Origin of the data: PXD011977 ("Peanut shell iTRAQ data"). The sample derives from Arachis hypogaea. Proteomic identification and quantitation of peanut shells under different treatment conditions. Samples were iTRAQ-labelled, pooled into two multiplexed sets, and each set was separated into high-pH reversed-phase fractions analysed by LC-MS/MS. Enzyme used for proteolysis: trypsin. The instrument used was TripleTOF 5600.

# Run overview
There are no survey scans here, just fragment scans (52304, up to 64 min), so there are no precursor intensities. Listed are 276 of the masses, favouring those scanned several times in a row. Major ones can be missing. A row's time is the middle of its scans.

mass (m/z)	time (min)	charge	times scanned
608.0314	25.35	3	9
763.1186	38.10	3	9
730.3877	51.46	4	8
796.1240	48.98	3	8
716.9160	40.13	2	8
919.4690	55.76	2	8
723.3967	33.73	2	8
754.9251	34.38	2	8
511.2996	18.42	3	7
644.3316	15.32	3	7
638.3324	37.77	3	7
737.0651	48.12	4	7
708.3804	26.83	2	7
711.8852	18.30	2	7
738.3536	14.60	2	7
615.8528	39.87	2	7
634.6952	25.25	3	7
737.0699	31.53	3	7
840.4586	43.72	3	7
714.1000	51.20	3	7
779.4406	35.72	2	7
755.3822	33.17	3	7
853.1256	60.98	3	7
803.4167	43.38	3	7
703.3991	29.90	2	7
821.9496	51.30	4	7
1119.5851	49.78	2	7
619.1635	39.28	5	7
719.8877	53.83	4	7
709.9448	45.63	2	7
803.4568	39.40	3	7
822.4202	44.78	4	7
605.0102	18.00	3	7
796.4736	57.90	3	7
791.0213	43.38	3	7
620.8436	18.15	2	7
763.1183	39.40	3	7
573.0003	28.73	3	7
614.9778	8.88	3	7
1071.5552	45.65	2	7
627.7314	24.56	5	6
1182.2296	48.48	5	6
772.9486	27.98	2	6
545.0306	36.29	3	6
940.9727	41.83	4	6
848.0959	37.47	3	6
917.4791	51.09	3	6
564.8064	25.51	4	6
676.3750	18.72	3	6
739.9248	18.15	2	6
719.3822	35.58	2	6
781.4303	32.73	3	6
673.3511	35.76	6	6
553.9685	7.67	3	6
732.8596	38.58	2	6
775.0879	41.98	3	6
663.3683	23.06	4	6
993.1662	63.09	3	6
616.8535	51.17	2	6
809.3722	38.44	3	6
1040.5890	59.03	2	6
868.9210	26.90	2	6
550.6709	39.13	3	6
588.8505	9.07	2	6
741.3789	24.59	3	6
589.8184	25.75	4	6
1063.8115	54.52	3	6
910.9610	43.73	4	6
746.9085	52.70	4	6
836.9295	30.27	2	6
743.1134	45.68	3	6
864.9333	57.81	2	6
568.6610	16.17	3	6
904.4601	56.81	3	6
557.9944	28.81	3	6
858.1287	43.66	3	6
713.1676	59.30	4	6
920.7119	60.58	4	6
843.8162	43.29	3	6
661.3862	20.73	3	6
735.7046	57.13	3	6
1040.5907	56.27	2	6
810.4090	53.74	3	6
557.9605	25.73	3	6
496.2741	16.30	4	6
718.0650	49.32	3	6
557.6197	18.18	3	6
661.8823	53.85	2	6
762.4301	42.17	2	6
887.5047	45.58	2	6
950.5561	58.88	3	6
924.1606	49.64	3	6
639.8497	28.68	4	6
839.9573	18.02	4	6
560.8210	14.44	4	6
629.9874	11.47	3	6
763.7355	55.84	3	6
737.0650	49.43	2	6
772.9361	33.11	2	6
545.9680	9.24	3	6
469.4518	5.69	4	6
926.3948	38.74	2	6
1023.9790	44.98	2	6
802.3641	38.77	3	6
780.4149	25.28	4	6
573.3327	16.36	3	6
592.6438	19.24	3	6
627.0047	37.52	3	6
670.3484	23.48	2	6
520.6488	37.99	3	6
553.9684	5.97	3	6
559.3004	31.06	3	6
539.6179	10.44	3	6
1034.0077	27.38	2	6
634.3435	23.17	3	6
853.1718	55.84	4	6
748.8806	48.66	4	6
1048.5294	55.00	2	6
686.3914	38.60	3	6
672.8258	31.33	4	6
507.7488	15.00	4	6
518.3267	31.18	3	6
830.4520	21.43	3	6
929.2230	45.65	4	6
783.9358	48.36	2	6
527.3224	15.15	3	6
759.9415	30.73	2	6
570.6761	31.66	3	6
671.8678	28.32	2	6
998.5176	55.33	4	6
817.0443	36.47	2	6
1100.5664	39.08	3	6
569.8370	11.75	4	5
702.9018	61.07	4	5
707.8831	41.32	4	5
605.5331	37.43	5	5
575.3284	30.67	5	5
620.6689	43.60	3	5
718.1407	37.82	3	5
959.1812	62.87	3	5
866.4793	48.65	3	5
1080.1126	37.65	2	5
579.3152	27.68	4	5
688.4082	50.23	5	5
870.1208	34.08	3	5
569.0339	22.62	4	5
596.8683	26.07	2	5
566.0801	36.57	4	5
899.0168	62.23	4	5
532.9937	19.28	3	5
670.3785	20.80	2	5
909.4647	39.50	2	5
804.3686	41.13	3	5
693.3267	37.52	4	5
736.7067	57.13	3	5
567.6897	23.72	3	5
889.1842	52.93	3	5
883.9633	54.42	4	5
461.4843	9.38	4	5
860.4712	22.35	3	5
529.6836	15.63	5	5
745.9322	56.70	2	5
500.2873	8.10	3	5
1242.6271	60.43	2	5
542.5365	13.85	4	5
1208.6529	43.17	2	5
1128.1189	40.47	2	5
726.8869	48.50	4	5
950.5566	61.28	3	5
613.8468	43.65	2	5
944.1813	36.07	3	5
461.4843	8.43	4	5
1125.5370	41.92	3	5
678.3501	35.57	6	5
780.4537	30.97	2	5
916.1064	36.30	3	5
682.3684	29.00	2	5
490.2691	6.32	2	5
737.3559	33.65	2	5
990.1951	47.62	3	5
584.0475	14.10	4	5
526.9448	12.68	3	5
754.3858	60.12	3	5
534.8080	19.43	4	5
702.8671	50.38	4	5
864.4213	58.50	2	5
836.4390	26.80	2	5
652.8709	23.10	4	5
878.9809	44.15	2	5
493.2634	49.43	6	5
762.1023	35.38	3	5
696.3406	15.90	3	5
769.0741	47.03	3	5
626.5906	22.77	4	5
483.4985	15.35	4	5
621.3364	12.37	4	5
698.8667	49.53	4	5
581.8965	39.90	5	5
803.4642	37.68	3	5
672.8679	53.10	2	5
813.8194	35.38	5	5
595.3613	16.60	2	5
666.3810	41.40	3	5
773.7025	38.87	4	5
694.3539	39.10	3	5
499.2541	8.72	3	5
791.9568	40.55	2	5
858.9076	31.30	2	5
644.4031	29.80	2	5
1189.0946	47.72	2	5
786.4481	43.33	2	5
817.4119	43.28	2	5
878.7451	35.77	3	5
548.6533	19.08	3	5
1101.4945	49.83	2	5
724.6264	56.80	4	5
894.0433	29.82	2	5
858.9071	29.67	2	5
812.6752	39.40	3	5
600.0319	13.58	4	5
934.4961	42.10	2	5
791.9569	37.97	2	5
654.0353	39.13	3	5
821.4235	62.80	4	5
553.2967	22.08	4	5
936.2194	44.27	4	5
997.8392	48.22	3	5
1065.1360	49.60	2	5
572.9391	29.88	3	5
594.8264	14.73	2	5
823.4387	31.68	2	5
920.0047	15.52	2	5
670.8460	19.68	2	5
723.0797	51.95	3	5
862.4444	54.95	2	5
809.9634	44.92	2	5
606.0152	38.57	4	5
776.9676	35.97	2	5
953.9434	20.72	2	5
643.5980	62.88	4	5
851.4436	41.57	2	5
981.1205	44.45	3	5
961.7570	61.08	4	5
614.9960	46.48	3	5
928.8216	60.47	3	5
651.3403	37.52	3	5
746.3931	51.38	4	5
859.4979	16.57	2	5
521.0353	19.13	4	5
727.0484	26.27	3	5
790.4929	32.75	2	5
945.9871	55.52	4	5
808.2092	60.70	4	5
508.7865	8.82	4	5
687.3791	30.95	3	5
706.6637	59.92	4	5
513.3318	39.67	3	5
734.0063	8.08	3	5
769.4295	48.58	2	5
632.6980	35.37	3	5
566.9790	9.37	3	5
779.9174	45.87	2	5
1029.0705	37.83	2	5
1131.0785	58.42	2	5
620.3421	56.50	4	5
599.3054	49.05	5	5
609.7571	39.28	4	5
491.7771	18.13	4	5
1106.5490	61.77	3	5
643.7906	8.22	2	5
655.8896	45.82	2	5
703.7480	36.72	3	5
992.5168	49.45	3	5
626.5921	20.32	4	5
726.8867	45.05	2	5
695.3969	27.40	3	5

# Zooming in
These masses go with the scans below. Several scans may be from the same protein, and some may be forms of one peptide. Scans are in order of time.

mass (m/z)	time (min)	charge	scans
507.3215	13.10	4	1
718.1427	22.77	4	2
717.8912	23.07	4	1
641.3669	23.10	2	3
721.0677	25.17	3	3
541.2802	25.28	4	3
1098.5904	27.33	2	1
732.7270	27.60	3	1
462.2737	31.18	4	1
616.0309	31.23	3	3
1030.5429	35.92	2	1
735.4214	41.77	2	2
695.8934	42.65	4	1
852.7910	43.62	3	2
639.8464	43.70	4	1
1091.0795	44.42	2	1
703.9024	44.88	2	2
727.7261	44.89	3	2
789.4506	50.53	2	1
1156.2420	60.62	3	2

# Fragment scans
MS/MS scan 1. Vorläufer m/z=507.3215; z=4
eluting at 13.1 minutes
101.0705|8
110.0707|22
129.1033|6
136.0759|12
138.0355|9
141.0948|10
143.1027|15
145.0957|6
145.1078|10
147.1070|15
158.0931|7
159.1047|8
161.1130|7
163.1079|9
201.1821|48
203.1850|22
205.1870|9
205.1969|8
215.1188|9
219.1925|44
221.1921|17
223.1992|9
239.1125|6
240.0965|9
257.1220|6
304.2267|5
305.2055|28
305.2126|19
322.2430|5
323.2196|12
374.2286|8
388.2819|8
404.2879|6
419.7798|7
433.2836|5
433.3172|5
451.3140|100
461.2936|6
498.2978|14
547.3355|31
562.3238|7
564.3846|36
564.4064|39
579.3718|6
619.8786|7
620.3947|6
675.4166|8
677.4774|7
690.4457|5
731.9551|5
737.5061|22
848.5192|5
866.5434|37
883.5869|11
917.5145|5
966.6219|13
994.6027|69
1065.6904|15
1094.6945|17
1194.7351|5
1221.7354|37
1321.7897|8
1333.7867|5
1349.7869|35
Fragment matches: {"101.0705": "Q immonium", "257.1220": "QQ internal", "305.2126": "whole tag", "451.3140": "y1", "547.3355": "b4 2+", "564.4064": "y2", "675.4166": "b6 2+", "677.4774": "y3", "731.9551": "b7 2+", "737.5061": "b1", "866.5434": "b2", "966.6219": "a3", "994.6027": "b3", "1221.7354": "b5", "1321.7897": "a6", "1349.7869": "b6"}
Putative peptide: (itraq8)-K(itraq8)EQVQQIIK(itraq8)
Confidence: 0.99
Next best: nothing close
Source protein: inositol-3-phosphate synthase (Ahy_A03g011898, A0A444ZX63)

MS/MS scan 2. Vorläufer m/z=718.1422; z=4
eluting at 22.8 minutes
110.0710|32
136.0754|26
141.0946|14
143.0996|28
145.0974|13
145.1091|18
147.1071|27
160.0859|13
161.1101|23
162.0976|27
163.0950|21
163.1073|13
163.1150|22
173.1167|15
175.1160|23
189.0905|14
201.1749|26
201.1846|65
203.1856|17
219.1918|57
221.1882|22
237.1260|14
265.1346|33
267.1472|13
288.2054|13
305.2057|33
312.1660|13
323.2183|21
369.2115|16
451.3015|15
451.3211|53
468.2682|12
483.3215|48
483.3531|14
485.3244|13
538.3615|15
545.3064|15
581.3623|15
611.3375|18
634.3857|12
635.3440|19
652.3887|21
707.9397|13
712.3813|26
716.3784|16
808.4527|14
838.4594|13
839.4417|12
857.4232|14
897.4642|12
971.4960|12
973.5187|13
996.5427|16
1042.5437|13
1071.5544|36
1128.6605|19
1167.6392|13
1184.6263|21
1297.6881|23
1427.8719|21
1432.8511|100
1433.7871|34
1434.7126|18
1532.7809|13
Fragment matches: {"110.0710": "H immonium", "175.1160": "y1", "288.2054": "y2", "611.3375": "y5", "712.3813": "y6", "808.4527": "y7-NH3", "996.5427": "y9", "1427.8719": "b7"}
Putative peptide: (itraq8)-K(itraq8)LFTTIDENSDGNLTHGELR at M+1
Confidence: 0.40
Next best: nothing close
Source protein: EF-hand domain-containing protein (Ahy_A07g037291, A0A445CID3), if the peptide is right

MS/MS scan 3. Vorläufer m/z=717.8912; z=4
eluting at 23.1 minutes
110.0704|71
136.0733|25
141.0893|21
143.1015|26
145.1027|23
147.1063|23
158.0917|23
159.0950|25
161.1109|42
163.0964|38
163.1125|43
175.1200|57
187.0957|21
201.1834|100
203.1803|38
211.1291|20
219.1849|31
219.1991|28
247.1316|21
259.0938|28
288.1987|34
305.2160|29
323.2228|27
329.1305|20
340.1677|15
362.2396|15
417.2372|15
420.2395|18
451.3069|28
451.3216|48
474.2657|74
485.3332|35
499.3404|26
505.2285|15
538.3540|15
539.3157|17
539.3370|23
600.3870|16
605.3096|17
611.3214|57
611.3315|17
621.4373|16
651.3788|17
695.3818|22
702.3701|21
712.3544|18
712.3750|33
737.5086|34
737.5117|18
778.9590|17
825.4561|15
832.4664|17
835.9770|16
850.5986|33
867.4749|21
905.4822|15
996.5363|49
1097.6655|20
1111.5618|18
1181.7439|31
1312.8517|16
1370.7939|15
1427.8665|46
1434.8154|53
Fragment matches: {"110.0704": "H immonium", "158.0917": "y1-NH3", "175.1200": "y1", "288.1987": "y2", "474.2657": "y4", "499.3404": "b3 2+", "600.3870": "b5 2+", "611.3214": "y5", "712.3750": "y6", "737.5117": "b1", "778.9590": "b8 2+", "825.4561": "y7", "835.9770": "b9 2+", "850.5986": "b2", "996.5363": "y9", "1111.5618": "y10", "1181.7439": "b5-H2O", "1312.8517": "b6", "1427.8665": "b7"}
Putative peptide: (itraq8)-K(itraq8)LFTTIDENSDGNLTHGELR
Confidence: 0.99
Next best: nothing close
Source protein: EF-hand domain-containing protein (Ahy_A07g037291, A0A445CID3)

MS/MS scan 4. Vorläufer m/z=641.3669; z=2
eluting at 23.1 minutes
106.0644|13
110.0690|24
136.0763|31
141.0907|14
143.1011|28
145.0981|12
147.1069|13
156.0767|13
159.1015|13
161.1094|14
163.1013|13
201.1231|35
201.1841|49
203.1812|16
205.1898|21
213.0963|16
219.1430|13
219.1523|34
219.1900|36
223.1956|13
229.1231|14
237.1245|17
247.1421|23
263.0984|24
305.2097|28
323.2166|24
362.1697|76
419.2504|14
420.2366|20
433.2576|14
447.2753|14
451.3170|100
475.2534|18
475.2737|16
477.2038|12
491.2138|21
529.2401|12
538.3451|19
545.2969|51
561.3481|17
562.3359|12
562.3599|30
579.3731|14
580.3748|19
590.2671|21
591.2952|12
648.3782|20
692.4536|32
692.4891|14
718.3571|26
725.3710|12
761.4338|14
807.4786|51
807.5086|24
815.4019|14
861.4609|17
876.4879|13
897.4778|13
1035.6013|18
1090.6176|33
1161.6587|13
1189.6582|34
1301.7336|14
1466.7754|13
Fragment matches: {"219.1523": "a2", "247.1421": "b2", "305.2097": "whole tag", "362.1697": "b3", "451.3170": "y1", "475.2534": "b4", "491.2138": "FDID internal", "579.3731": "y2", "692.4536": "y3", "807.4786": "y4", "1035.6013": "y6"}
Putative peptide: VFDIDLQK(itraq8)
Confidence: 0.99
Next best: nothing close
Source protein: inositol-3-phosphate synthase (Ahy_A03g011898, A0A444ZX63)

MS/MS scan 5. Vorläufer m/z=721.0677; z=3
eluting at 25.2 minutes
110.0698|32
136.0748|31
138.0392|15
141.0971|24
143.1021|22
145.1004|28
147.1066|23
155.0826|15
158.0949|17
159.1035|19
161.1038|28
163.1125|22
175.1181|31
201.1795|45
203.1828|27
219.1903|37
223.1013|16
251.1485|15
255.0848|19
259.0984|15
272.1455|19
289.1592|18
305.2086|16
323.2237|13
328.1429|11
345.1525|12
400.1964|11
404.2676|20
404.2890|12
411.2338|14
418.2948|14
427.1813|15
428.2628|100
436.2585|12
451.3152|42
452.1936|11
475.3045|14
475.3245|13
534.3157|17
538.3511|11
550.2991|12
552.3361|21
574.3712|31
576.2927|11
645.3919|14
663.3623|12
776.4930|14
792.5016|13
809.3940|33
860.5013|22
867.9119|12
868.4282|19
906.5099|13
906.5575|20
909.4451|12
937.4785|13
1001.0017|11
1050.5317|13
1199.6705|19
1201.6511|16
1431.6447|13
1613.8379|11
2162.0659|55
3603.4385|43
Fragment matches: no ion series assigned
Putative peptide: no reliable match

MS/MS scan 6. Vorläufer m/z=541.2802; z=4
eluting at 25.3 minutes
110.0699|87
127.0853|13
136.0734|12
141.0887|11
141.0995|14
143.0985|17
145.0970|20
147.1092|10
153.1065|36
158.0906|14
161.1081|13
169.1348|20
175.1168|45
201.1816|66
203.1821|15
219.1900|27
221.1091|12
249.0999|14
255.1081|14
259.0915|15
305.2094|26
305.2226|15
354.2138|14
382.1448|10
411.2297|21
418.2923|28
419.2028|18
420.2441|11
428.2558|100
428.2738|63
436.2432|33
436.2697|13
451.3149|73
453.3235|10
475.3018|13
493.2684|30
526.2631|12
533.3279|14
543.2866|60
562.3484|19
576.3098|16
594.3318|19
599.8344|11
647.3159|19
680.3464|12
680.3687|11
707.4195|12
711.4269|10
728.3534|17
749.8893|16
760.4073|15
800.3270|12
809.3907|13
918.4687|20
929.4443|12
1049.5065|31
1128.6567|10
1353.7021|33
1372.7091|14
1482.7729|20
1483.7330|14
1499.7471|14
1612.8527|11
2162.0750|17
Fragment matches: {"110.0699": "H immonium", "158.0906": "y1-NH3", "175.1168": "y1", "305.2094": "whole tag", "354.2138": "y3-NH3", "411.2297": "y4-NH3", "419.2028": "DRF internal", "428.2558": "y4", "493.2684": "b2", "526.2631": "y5-NH3", "543.2866": "y5", "576.3098": "b3-H2O", "594.3318": "b3", "680.3464": "y6", "707.4195": "b4", "728.3534": "y12 2+", "809.3907": "y7", "1353.7021": "b9", "1482.7729": "b10"}
Putative peptide: (itraq8)-MGTLIDRFDEHDGPVR
Confidence: 0.99
Next best: nothing close
Source protein: Coatomer subunit alpha (Ahy_B03g068055, A0A445A8G9)

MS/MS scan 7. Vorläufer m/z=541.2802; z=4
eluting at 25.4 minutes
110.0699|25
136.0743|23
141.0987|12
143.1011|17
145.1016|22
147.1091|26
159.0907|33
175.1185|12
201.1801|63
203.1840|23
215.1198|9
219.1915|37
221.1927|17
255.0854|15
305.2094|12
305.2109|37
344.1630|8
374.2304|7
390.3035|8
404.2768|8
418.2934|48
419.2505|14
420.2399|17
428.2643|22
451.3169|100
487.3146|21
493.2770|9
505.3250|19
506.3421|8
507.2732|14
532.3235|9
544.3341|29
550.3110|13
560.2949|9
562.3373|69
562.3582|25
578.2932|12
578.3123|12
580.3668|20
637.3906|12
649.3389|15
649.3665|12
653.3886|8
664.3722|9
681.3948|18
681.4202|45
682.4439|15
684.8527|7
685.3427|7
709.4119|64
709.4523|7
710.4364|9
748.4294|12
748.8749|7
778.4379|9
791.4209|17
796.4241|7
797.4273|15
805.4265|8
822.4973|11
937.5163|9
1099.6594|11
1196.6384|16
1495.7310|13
Same precursor as scan 6 and at about the same time. Recurring here: scan 6's b2, y1 and y4.
Fragment matches: {"110.0699": "H immonium", "175.1185": "y1", "305.2109": "whole tag", "428.2643": "y4", "493.2770": "b2"}
Putative peptide: (itraq8)-MGTLIDRFDEHDGPVR
Confidence: 0.60
Next best: nothing close
Source protein: Coatomer subunit alpha (Ahy_B03g068055, A0A445A8G9), if the peptide is right

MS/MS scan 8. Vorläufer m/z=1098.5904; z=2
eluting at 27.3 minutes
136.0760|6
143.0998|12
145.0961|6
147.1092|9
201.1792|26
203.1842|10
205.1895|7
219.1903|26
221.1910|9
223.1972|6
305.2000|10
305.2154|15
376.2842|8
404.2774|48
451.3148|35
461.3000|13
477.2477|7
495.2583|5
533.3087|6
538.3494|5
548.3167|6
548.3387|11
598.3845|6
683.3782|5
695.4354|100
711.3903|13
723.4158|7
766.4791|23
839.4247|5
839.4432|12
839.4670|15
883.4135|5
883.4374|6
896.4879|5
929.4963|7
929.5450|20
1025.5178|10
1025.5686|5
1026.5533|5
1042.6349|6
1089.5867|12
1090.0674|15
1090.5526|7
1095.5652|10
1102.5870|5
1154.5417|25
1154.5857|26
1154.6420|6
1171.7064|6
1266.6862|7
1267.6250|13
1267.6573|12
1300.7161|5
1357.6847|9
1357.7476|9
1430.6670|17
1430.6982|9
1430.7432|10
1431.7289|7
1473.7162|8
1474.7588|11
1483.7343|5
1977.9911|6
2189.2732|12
Fragment matches: {"136.0760": "Y immonium", "305.2154": "whole tag", "376.2842": "a1", "404.2774": "b1", "451.3148": "y1", "461.3000": "b2", "548.3387": "b3", "598.3845": "y2", "695.4354": "y3", "711.3903": "b4", "766.4791": "y4", "839.4670": "b5", "896.4879": "b6", "929.5450": "y5", "1025.5178": "b7", "1042.6349": "y6", "1089.5867": "prec-H2O 2+", "1090.0674": "prec-NH3 2+", "1154.5417": "b8", "1154.6420": "y7-NH3", "1267.6573": "b9", "1300.7161": "y8", "1357.7476": "y9", "1430.6982": "b10", "1483.7343": "b11-H2O"}
Putative peptide: (itraq8)-VGSYQGEEIYAPFK(itraq8)
Confidence: 0.99
Next best: nothing close
Source protein: inositol-3-phosphate synthase (Ahy_A03g011898, A0A444ZX63)

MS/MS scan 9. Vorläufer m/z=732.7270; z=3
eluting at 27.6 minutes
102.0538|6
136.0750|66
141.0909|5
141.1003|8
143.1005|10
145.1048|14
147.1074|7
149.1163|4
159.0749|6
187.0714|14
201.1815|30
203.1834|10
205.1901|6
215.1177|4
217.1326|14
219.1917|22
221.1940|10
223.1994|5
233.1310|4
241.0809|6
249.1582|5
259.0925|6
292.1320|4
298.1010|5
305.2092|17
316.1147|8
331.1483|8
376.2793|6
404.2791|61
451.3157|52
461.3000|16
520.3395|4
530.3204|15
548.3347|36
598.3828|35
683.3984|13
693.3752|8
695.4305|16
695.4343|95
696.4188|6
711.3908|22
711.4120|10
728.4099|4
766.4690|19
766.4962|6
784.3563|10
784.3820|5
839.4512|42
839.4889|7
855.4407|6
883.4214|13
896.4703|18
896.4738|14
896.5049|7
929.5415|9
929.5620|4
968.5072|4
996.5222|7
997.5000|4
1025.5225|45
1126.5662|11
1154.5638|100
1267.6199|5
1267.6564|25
Same neutral mass as scan 8, in a different charge state and at about the same time. The peaks in common include scan 8's b7, b8, b9, y1, y2, y3, y4 and y5.
Fragment matches: {"102.0538": "E immonium", "136.0750": "Y immonium", "159.0749": "GE-CO internal", "187.0714": "GE internal", "241.0809": "EE-H2O internal", "259.0925": "EE internal", "298.1010": "GEE-H2O internal", "305.2092": "whole tag", "316.1147": "GEE internal", "376.2793": "a1", "404.2791": "b1", "451.3157": "y1", "461.3000": "b2", "520.3395": "a3", "530.3204": "b3-H2O", "548.3347": "b3", "598.3828": "y2", "683.3984": "a4", "693.3752": "b4-H2O", "695.4343": "y3", "711.3908": "b4", "766.4690": "y4", "839.4512": "b5", "896.4738": "b6", "929.5415": "y5", "1025.5225": "b7", "1126.5662": "a8", "1154.5638": "b8", "1267.6564": "b9"}
Putative peptide: (itraq8)-VGSYQGEEIYAPFK(itraq8)
Confidence: 0.99
Next best: nothing close
Source protein: inositol-3-phosphate synthase (Ahy_A03g011898, A0A444ZX63)

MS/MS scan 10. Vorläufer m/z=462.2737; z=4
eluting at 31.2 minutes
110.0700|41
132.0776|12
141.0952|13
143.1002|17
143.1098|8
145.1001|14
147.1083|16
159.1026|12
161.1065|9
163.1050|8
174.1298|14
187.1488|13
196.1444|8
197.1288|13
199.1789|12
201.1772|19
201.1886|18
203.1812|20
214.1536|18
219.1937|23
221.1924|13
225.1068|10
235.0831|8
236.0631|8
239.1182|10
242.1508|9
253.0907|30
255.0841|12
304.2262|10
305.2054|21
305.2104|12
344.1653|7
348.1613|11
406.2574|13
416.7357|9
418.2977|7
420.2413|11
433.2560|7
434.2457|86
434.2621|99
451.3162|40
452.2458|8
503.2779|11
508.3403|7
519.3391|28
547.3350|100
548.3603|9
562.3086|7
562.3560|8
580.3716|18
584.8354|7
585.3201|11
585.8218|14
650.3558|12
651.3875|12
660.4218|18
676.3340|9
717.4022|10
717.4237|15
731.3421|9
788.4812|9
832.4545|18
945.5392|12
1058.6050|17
Fragment matches: {"110.0700": "H immonium", "214.1536": "IQ-CO internal", "242.1508": "IQ internal", "406.2574": "a1", "434.2621": "b1", "451.3162": "y1", "519.3391": "a2", "547.3350": "b2", "562.3560": "y2-H2O", "580.3716": "y2", "584.8354": "y7-H2O 2+", "585.3201": "y7-NH3 2+", "585.8218": "y7-NH3 2+ 13C", "660.4218": "b3", "717.4237": "y3", "788.4812": "b4", "832.4545": "y4", "945.5392": "y5", "1058.6050": "y6"}
Putative peptide: (itraq8)-ELIQLLDHEK(itraq8)
Confidence: 0.99
Next best: nothing close
Source protein: CBS domain-containing protein (Ahy_B08g089001, A0A444XWI4)

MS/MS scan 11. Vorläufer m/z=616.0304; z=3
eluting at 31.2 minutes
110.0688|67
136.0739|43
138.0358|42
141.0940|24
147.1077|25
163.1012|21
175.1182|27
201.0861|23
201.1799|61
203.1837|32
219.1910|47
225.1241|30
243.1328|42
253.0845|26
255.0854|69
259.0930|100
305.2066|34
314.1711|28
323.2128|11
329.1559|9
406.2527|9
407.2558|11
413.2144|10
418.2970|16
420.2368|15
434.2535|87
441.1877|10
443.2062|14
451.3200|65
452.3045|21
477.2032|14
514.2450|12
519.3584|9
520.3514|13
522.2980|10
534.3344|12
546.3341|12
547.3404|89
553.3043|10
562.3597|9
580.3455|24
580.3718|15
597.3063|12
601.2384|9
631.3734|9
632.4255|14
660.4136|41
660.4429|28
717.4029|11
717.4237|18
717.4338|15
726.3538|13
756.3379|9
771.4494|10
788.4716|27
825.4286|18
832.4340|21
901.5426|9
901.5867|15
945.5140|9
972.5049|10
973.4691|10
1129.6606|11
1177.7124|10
The same neutral mass as scan 10, at another charge and at about the same time. Recurring here: that scan's b1, b2, b3, b4, y1, y2 and y3.
Fragment matches: {"110.0688": "H immonium", "406.2527": "a1", "434.2535": "b1", "451.3200": "y1", "547.3404": "b2", "562.3597": "y2-H2O", "580.3718": "y2", "632.4255": "a3", "660.4136": "b3", "717.4237": "y3", "771.4494": "b4-NH3", "788.4716": "b4", "832.4340": "y4", "901.5426": "b5", "945.5140": "y5", "1129.6606": "b7"}
Putative peptide: (itraq8)-ELIQLLDHEK(itraq8)
Confidence: 0.99
Next best: nothing close
Source protein: CBS domain-containing protein (Ahy_B08g089001, A0A444XWI4)

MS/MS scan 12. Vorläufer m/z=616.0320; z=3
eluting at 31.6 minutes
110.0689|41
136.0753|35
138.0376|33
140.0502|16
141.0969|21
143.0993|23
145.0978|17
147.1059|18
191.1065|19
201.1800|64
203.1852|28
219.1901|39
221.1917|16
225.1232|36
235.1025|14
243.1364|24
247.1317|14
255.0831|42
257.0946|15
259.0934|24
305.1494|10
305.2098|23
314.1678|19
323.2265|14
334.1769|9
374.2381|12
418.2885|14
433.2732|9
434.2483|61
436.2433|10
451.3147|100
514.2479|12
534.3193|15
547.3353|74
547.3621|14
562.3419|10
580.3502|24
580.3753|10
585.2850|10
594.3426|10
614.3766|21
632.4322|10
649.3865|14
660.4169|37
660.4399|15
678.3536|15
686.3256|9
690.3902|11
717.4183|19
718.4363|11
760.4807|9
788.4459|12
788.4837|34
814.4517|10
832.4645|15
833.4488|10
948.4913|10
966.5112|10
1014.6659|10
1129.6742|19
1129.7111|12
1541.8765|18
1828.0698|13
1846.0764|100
Same precursor as scan 11 and at about the same time. Shared peaks include scan 11's b1, b2, b3, b4, b7, y1 and y3.
Fragment matches: {"110.0689": "H immonium", "305.2098": "whole tag", "434.2483": "b1", "451.3147": "y1", "547.3353": "b2", "562.3419": "y2-H2O", "580.3502": "y2", "632.4322": "a3", "660.4169": "b3", "717.4183": "y3", "760.4807": "a4", "788.4837": "b4", "814.4517": "y4-H2O", "1014.6659": "b6", "1129.6742": "b7", "1846.0764": "prec"}
Putative peptide: (itraq8)-ELIQLLDHEK(itraq8)
Confidence: 0.99
Next best: nothing close
Source protein: CBS domain-containing protein (Ahy_B08g089001, A0A444XWI4)

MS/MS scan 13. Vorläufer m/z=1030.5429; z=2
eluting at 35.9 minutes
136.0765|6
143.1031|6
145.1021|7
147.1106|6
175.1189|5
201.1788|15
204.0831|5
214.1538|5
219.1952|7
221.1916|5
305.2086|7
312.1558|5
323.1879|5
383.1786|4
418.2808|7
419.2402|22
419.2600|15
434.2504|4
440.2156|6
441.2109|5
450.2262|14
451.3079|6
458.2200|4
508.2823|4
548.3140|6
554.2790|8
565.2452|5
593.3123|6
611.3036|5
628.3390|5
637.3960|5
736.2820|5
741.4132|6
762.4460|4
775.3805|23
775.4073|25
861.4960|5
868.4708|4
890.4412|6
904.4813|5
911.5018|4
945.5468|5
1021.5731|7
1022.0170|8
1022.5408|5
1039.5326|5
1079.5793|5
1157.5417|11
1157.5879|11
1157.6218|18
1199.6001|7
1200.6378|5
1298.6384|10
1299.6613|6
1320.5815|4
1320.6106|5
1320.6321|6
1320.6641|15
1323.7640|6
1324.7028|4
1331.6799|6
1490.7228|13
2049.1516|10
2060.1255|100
Fragment matches: {"136.0765": "Y immonium", "175.1189": "y1", "419.2600": "b1", "548.3140": "y4", "762.4460": "b4", "911.5018": "y7", "1022.0170": "prec-NH3 2+", "1022.5408": "y9-NH3", "1199.6001": "y10", "1298.6384": "y11"}
Putative peptide: (itraq8)-NPFVVC(cam)GATYVPIYR
Confidence: 0.90
Next best: nothing close
Source protein: Coatomer subunit alpha (Ahy_B03g068055, A0A445A8G9)

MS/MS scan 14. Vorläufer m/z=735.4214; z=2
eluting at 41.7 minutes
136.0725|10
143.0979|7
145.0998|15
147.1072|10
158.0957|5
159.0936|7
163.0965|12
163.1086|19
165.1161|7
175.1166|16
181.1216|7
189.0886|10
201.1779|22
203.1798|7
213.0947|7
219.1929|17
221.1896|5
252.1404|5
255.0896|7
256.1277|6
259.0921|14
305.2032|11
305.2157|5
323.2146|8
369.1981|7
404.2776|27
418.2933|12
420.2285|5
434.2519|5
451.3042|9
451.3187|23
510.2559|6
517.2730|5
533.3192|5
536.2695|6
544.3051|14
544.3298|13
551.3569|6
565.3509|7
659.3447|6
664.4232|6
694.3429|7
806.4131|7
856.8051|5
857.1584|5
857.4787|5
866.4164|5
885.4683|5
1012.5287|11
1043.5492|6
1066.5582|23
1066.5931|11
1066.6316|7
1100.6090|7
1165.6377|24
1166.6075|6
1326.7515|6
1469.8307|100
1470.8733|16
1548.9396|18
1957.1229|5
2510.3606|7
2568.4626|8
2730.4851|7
Fragment matches: {"175.1166": "y1", "404.2776": "b1", "544.3298": "y4", "551.3569": "b2", "659.3447": "y5", "664.4232": "b3", "806.4131": "y6", "1066.5582": "y8", "1469.8307": "prec"}
Putative peptide: (itraq8)-VFIFDLQQR
Confidence: 0.90
Next best: nothing close
Source protein: Coatomer subunit alpha (Ahy_B03g068055, A0A445A8G9)

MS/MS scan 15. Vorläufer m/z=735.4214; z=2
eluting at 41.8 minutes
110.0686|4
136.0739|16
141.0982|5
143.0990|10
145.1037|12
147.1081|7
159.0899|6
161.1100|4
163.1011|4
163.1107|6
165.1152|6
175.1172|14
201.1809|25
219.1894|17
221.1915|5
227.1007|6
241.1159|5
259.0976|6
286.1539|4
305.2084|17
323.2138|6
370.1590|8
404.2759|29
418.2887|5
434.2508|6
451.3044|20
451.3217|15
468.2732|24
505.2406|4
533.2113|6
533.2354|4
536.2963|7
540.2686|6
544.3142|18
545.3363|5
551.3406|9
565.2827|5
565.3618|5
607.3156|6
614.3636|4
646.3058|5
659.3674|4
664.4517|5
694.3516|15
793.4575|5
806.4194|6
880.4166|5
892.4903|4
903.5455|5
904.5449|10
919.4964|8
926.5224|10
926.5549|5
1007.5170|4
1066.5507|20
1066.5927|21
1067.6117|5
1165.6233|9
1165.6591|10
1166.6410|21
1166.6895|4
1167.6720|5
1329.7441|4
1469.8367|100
The same precursor as scan 14 and at about the same time. Shared peaks include scan 14's b1, y1, y6 and y8.
Fragment matches: {"175.1172": "y1", "286.1539": "y2-NH3", "305.2084": "whole tag", "404.2759": "b1", "544.3142": "y4", "551.3406": "b2", "806.4194": "y6", "919.4964": "y7", "926.5224": "b5", "1066.5507": "y8", "1167.6720": "b7", "1469.8367": "prec"}
Putative peptide: (itraq8)-VFIFDLQQR
Confidence: 0.99
Next best: nothing close
Source protein: Coatomer subunit alpha (Ahy_B03g068055, A0A445A8G9)

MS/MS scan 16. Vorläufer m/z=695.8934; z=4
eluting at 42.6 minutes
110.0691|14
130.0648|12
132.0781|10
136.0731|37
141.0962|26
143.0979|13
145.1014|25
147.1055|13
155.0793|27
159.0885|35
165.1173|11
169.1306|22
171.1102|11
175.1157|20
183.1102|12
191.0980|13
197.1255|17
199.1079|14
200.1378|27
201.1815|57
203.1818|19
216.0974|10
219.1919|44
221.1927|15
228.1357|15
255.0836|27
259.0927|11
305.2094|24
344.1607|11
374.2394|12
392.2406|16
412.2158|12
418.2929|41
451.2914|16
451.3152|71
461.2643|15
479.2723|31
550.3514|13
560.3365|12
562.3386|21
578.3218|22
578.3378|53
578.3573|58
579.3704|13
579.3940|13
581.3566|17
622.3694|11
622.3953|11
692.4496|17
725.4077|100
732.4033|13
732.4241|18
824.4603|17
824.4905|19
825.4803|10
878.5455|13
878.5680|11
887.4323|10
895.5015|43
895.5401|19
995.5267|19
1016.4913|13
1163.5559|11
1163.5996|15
Fragment matches: {"159.0885": "W immonium", "305.2094": "whole tag", "392.2406": "b1", "412.2158": "PVSQ internal", "451.3152": "y1", "461.2643": "b2-H2O", "479.2723": "b2", "550.3514": "a3", "560.3365": "y6 2+", "562.3386": "y2-NH3", "578.3378": "b3", "579.3704": "y2", "692.4496": "y3", "725.4077": "b4", "824.4905": "b5", "878.5455": "y4", "895.5015": "b6"}
Putative peptide: (itraq8)-SSVFVAPTPGMPVSQIWIQK(itraq8)
Confidence: 0.99
Next best: nothing close
Source protein: Coatomer subunit alpha (Ahy_B03g068055, A0A445A8G9)

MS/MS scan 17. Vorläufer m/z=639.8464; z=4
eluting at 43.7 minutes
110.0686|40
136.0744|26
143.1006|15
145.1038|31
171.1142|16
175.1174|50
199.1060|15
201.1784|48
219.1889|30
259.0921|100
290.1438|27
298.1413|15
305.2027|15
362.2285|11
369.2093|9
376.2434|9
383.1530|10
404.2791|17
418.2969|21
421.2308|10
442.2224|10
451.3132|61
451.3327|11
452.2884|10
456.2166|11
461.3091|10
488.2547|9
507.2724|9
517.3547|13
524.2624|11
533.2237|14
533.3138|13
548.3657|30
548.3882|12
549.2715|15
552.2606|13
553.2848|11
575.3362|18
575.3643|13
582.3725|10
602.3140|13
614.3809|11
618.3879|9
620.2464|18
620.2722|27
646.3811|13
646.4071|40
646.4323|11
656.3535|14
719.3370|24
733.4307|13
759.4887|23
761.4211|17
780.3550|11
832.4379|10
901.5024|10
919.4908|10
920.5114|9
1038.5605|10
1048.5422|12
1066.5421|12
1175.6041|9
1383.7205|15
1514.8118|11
Fragment matches: {"110.0686": "H immonium", "175.1174": "y1", "290.1438": "y2", "362.2285": "b1", "461.3091": "b2", "533.2237": "y5", "575.3362": "b3", "602.3140": "b8 2+", "620.2722": "y6", "719.3370": "y7", "733.4307": "a4", "761.4211": "b4", "919.4908": "b6", "1038.5605": "a7", "1048.5422": "y19 2+", "1066.5421": "b7", "1383.7205": "b10-H2O", "1514.8118": "b11"}
Putative peptide: (itraq8)-GVNWASFHPTLPLIVSGADDR
Confidence: 0.90
Next best: nothing close
Source protein: a variant or close relative of Coatomer subunit alpha (Ahy_B03g068055, A0A445A8G9)

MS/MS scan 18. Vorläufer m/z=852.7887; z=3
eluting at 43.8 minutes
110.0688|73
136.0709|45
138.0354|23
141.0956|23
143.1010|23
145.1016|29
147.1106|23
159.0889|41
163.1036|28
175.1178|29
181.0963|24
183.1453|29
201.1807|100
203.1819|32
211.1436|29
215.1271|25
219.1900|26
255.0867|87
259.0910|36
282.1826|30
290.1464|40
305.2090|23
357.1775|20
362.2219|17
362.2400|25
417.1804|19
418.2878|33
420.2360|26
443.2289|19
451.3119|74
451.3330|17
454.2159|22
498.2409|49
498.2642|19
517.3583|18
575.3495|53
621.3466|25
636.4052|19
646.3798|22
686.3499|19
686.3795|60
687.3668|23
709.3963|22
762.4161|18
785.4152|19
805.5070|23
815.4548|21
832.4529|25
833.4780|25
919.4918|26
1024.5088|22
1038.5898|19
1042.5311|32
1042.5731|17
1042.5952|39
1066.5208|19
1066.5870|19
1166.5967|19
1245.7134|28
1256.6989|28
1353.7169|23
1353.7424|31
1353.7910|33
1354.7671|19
Same neutral mass as scan 17, in a different charge state and at about the same time. The peaks in common include that scan's b3, b6, y1 and y2.
Fragment matches: {"110.0688": "H immonium", "159.0889": "W immonium", "175.1178": "y1", "290.1464": "y2", "362.2400": "b1", "575.3495": "b3", "832.4529": "b5", "919.4918": "b6", "1042.5731": "y10", "1256.6989": "y12", "1353.7424": "y13"}
Putative peptide: (itraq8)-GVNWASFHPTLPLIVSGADDR
Confidence: 0.90
Next best: nothing close
Source protein: a variant or close relative of Coatomer subunit alpha (Ahy_B03g068055, A0A445A8G9)

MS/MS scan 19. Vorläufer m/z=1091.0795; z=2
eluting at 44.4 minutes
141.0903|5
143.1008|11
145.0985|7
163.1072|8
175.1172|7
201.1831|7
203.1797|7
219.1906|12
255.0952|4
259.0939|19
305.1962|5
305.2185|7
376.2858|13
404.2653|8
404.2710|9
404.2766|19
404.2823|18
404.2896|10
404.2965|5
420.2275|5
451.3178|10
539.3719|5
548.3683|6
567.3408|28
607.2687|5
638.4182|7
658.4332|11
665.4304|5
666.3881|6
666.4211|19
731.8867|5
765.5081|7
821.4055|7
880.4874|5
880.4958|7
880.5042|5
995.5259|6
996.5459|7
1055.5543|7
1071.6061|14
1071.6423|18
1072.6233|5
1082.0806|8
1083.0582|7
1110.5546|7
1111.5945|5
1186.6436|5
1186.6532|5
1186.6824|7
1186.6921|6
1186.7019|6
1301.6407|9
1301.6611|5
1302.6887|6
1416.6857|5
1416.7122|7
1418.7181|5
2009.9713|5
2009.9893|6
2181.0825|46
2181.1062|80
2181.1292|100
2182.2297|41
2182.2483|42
Fragment matches: {"175.1172": "y1", "376.2858": "a1", "404.2823": "b1", "567.3408": "b2", "638.4182": "a3", "880.5042": "b5", "995.5259": "b6", "1071.6061": "y10", "1082.0806": "prec-H2O 2+", "1110.5546": "b7", "1186.6436": "y11", "1301.6611": "y12", "1416.6857": "y13"}
Putative peptide: (itraq8)-VYVVDDDGNLEGLVTLR
Confidence: 0.99
Next best: nothing close
Source protein: CBS domain-containing protein (Ahy_B08g089001, A0A444XWI4)

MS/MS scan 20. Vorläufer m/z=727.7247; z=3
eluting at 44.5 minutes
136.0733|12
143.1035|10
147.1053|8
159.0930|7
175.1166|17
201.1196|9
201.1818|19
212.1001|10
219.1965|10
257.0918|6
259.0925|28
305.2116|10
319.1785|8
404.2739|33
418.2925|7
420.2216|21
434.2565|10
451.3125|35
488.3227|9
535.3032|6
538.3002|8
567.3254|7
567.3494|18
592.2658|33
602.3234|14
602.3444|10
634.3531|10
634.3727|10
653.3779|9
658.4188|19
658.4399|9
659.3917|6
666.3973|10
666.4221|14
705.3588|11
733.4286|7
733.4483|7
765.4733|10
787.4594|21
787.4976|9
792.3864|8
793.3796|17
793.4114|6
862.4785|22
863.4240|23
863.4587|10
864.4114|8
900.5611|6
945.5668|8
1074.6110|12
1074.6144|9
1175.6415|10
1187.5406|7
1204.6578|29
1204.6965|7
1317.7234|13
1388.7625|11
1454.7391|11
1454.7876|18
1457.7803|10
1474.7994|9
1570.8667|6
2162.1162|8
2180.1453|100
The same neutral mass as scan 19, at another charge and at about the same time. Recurring here: that scan's b1, b2 and y1.
Fragment matches: {"136.0733": "Y immonium", "175.1166": "y1", "305.2116": "whole tag", "404.2739": "b1", "488.3227": "y4", "567.3494": "b2", "658.4188": "y6", "666.4221": "b3", "765.4733": "b4", "787.4594": "y7", "862.4785": "b5-H2O", "900.5611": "y8"}
Putative peptide: (itraq8)-VYVVDDDGNLEGLVTLR
Confidence: 0.99
Next best: nothing close
Source protein: CBS domain-containing protein (Ahy_B08g089001, A0A444XWI4)

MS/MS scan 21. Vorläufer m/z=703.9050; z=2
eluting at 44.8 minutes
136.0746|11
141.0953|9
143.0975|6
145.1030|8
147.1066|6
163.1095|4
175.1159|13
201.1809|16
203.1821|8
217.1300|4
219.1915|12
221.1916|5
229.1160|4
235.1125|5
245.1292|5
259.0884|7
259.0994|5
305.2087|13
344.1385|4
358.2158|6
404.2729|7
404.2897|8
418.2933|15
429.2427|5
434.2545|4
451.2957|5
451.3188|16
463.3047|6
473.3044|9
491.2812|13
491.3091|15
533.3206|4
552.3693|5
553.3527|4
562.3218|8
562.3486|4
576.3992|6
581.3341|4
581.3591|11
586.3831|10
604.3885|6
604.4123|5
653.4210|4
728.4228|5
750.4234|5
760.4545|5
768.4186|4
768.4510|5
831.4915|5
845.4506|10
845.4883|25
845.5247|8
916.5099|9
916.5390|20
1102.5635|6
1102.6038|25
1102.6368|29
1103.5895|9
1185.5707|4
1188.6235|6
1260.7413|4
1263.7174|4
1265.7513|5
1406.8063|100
Fragment matches: {"175.1159": "y1", "463.3047": "a1", "562.3218": "b2", "845.4883": "y7", "916.5390": "y8", "1406.8063": "prec"}
Putative peptide: (itraq8)-WAPFLALER
Confidence: 0.35
Next best: nothing close
Source protein: CBS domain-containing protein (Ahy_B08g089001, A0A444XWI4), if the peptide is right

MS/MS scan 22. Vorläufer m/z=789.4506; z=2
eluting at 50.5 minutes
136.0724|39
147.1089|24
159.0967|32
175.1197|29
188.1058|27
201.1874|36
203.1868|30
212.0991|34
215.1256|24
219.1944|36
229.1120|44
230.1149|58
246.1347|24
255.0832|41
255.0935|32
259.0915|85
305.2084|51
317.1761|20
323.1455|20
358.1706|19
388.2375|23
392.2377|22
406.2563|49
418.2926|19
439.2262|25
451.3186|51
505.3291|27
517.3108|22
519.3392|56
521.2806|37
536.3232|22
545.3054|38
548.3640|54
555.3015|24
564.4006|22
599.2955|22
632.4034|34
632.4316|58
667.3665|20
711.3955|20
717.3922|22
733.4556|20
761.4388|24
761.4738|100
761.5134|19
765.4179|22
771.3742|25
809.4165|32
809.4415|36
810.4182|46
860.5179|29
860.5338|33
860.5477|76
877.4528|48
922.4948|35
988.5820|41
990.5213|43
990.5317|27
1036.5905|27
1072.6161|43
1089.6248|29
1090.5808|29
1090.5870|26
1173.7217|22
Fragment matches: {"229.1120": "y2-H2O", "305.2084": "whole tag", "406.2563": "b1", "519.3392": "b2", "632.4316": "b3", "761.4738": "b4", "860.5338": "b5", "988.5820": "b6", "1072.6161": "b7-NH3", "1089.6248": "b7"}
Putative peptide: (itraq8)-TILEVQTQ(deam)LDL
Confidence: 0.50
Next best: (itraq8)-TILEVQTQLDL at M+1 (0.40)
The 1 Da shift has two readings: isotope or deamidation.
Source protein: L-lactate dehydrogenase (Ahy_A01g002839, A0A445ERK3)

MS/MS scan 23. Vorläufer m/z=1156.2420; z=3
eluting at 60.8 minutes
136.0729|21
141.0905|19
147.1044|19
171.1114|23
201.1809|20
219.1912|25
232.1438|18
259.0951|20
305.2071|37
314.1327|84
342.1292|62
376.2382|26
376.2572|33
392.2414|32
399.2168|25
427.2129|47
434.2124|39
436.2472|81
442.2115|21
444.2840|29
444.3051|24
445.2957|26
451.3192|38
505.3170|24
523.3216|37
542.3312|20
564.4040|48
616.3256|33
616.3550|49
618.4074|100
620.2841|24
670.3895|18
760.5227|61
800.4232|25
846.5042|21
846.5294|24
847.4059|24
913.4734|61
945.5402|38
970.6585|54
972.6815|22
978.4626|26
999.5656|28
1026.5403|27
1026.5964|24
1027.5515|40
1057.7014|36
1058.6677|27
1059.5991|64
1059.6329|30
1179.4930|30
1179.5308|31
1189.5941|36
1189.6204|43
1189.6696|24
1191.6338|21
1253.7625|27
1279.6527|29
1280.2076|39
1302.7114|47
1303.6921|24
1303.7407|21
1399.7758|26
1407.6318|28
Fragment matches: {"232.1438": "y2", "392.2414": "b1", "434.2124": "y4", "618.4074": "b3", "620.2841": "y6", "846.5042": "b5", "847.4059": "y8", "978.4626": "y9", "1059.6329": "b7", "1179.5308": "y11", "1407.6318": "y13"}
Putative peptide: (itraq8)-SLLPMVNPDEIVFGGWDISNMNLADAMGR
Confidence: 0.90
Next best: nothing close
Source protein: inositol-3-phosphate synthase (Ahy_A03g011898, A0A444ZX63)

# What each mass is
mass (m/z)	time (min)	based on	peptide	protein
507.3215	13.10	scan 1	(itraq8)-K(itraq8)EQVQQIIK(itraq8)	inositol-3-phosphate synthase (A0A444ZX63)
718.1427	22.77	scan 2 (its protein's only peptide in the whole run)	(itraq8)-K(itraq8)LFTTIDENSDGNLTHGELR at M+1 (only a guess)	EF-hand domain-containing protein (A0A445CID3), if the peptide is right (rests on one peptide)
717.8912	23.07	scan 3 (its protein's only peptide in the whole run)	(itraq8)-K(itraq8)LFTTIDENSDGNLTHGELR	EF-hand domain-containing protein (A0A445CID3) (rests on one peptide)
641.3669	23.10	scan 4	VFDIDLQK(itraq8)	inositol-3-phosphate synthase (A0A444ZX63)
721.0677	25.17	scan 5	not assigned	-
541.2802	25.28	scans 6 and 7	(itraq8)-MGTLIDRFDEHDGPVR	Coatomer subunit alpha (A0A445A8G9)
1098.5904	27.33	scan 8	(itraq8)-VGSYQGEEIYAPFK(itraq8)	inositol-3-phosphate synthase (A0A444ZX63)
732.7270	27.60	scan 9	(itraq8)-VGSYQGEEIYAPFK(itraq8)	inositol-3-phosphate synthase (A0A444ZX63)
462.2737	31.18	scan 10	(itraq8)-ELIQLLDHEK(itraq8)	CBS domain-containing protein (A0A444XWI4)
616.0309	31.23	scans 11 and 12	(itraq8)-ELIQLLDHEK(itraq8)	CBS domain-containing protein (A0A444XWI4)
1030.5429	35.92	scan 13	(itraq8)-NPFVVC(cam)GATYVPIYR	Coatomer subunit alpha (A0A445A8G9)
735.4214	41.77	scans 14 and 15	(itraq8)-VFIFDLQQR	Coatomer subunit alpha (A0A445A8G9)
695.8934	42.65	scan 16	(itraq8)-SSVFVAPTPGMPVSQIWIQK(itraq8)	Coatomer subunit alpha (A0A445A8G9)
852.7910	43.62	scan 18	(itraq8)-GVNWASFHPTLPLIVSGADDR	a variant or close relative of Coatomer subunit alpha (A0A445A8G9)
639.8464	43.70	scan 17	(itraq8)-GVNWASFHPTLPLIVSGADDR	a variant or close relative of Coatomer subunit alpha (A0A445A8G9)
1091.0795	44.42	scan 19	(itraq8)-VYVVDDDGNLEGLVTLR	CBS domain-containing protein (A0A444XWI4)
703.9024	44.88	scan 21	(itraq8)-WAPFLALER (only a guess)	CBS domain-containing protein (A0A444XWI4), if the peptide is right
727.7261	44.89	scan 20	(itraq8)-VYVVDDDGNLEGLVTLR	CBS domain-containing protein (A0A444XWI4)
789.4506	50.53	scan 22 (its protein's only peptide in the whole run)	(itraq8)-TILEVQTQ(deam)LDL (uncertain)	L-lactate dehydrogenase (A0A445ERK3) (rests on one peptide)
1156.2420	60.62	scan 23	(itraq8)-SLLPMVNPDEIVFGGWDISNMNLADAMGR	inositol-3-phosphate synthase (A0A444ZX63)

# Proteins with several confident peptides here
- Scans 1, 4, 8, 9 and 23: 4 peptides of inositol-3-phosphate synthase (Ahy_A03g011898, A0A444ZX63). These scans cover residues 113-155, 158-165 and 203-211 of its 510 residues.
- Scans 6, 13, 14, 15, 16, 17 and 18: 5 peptides of Coatomer subunit alpha (Ahy_B03g068055, A0A445A8G9) or of its close relatives. Scan 7 may belong here too.
- Scans 10, 11, 12, 19 and 20: 2 peptides of CBS domain-containing protein (Ahy_B08g089001, A0A444XWI4). These scans cover residues 396-405 and 409-425 of its 455 residues. Scan 21 may belong here too.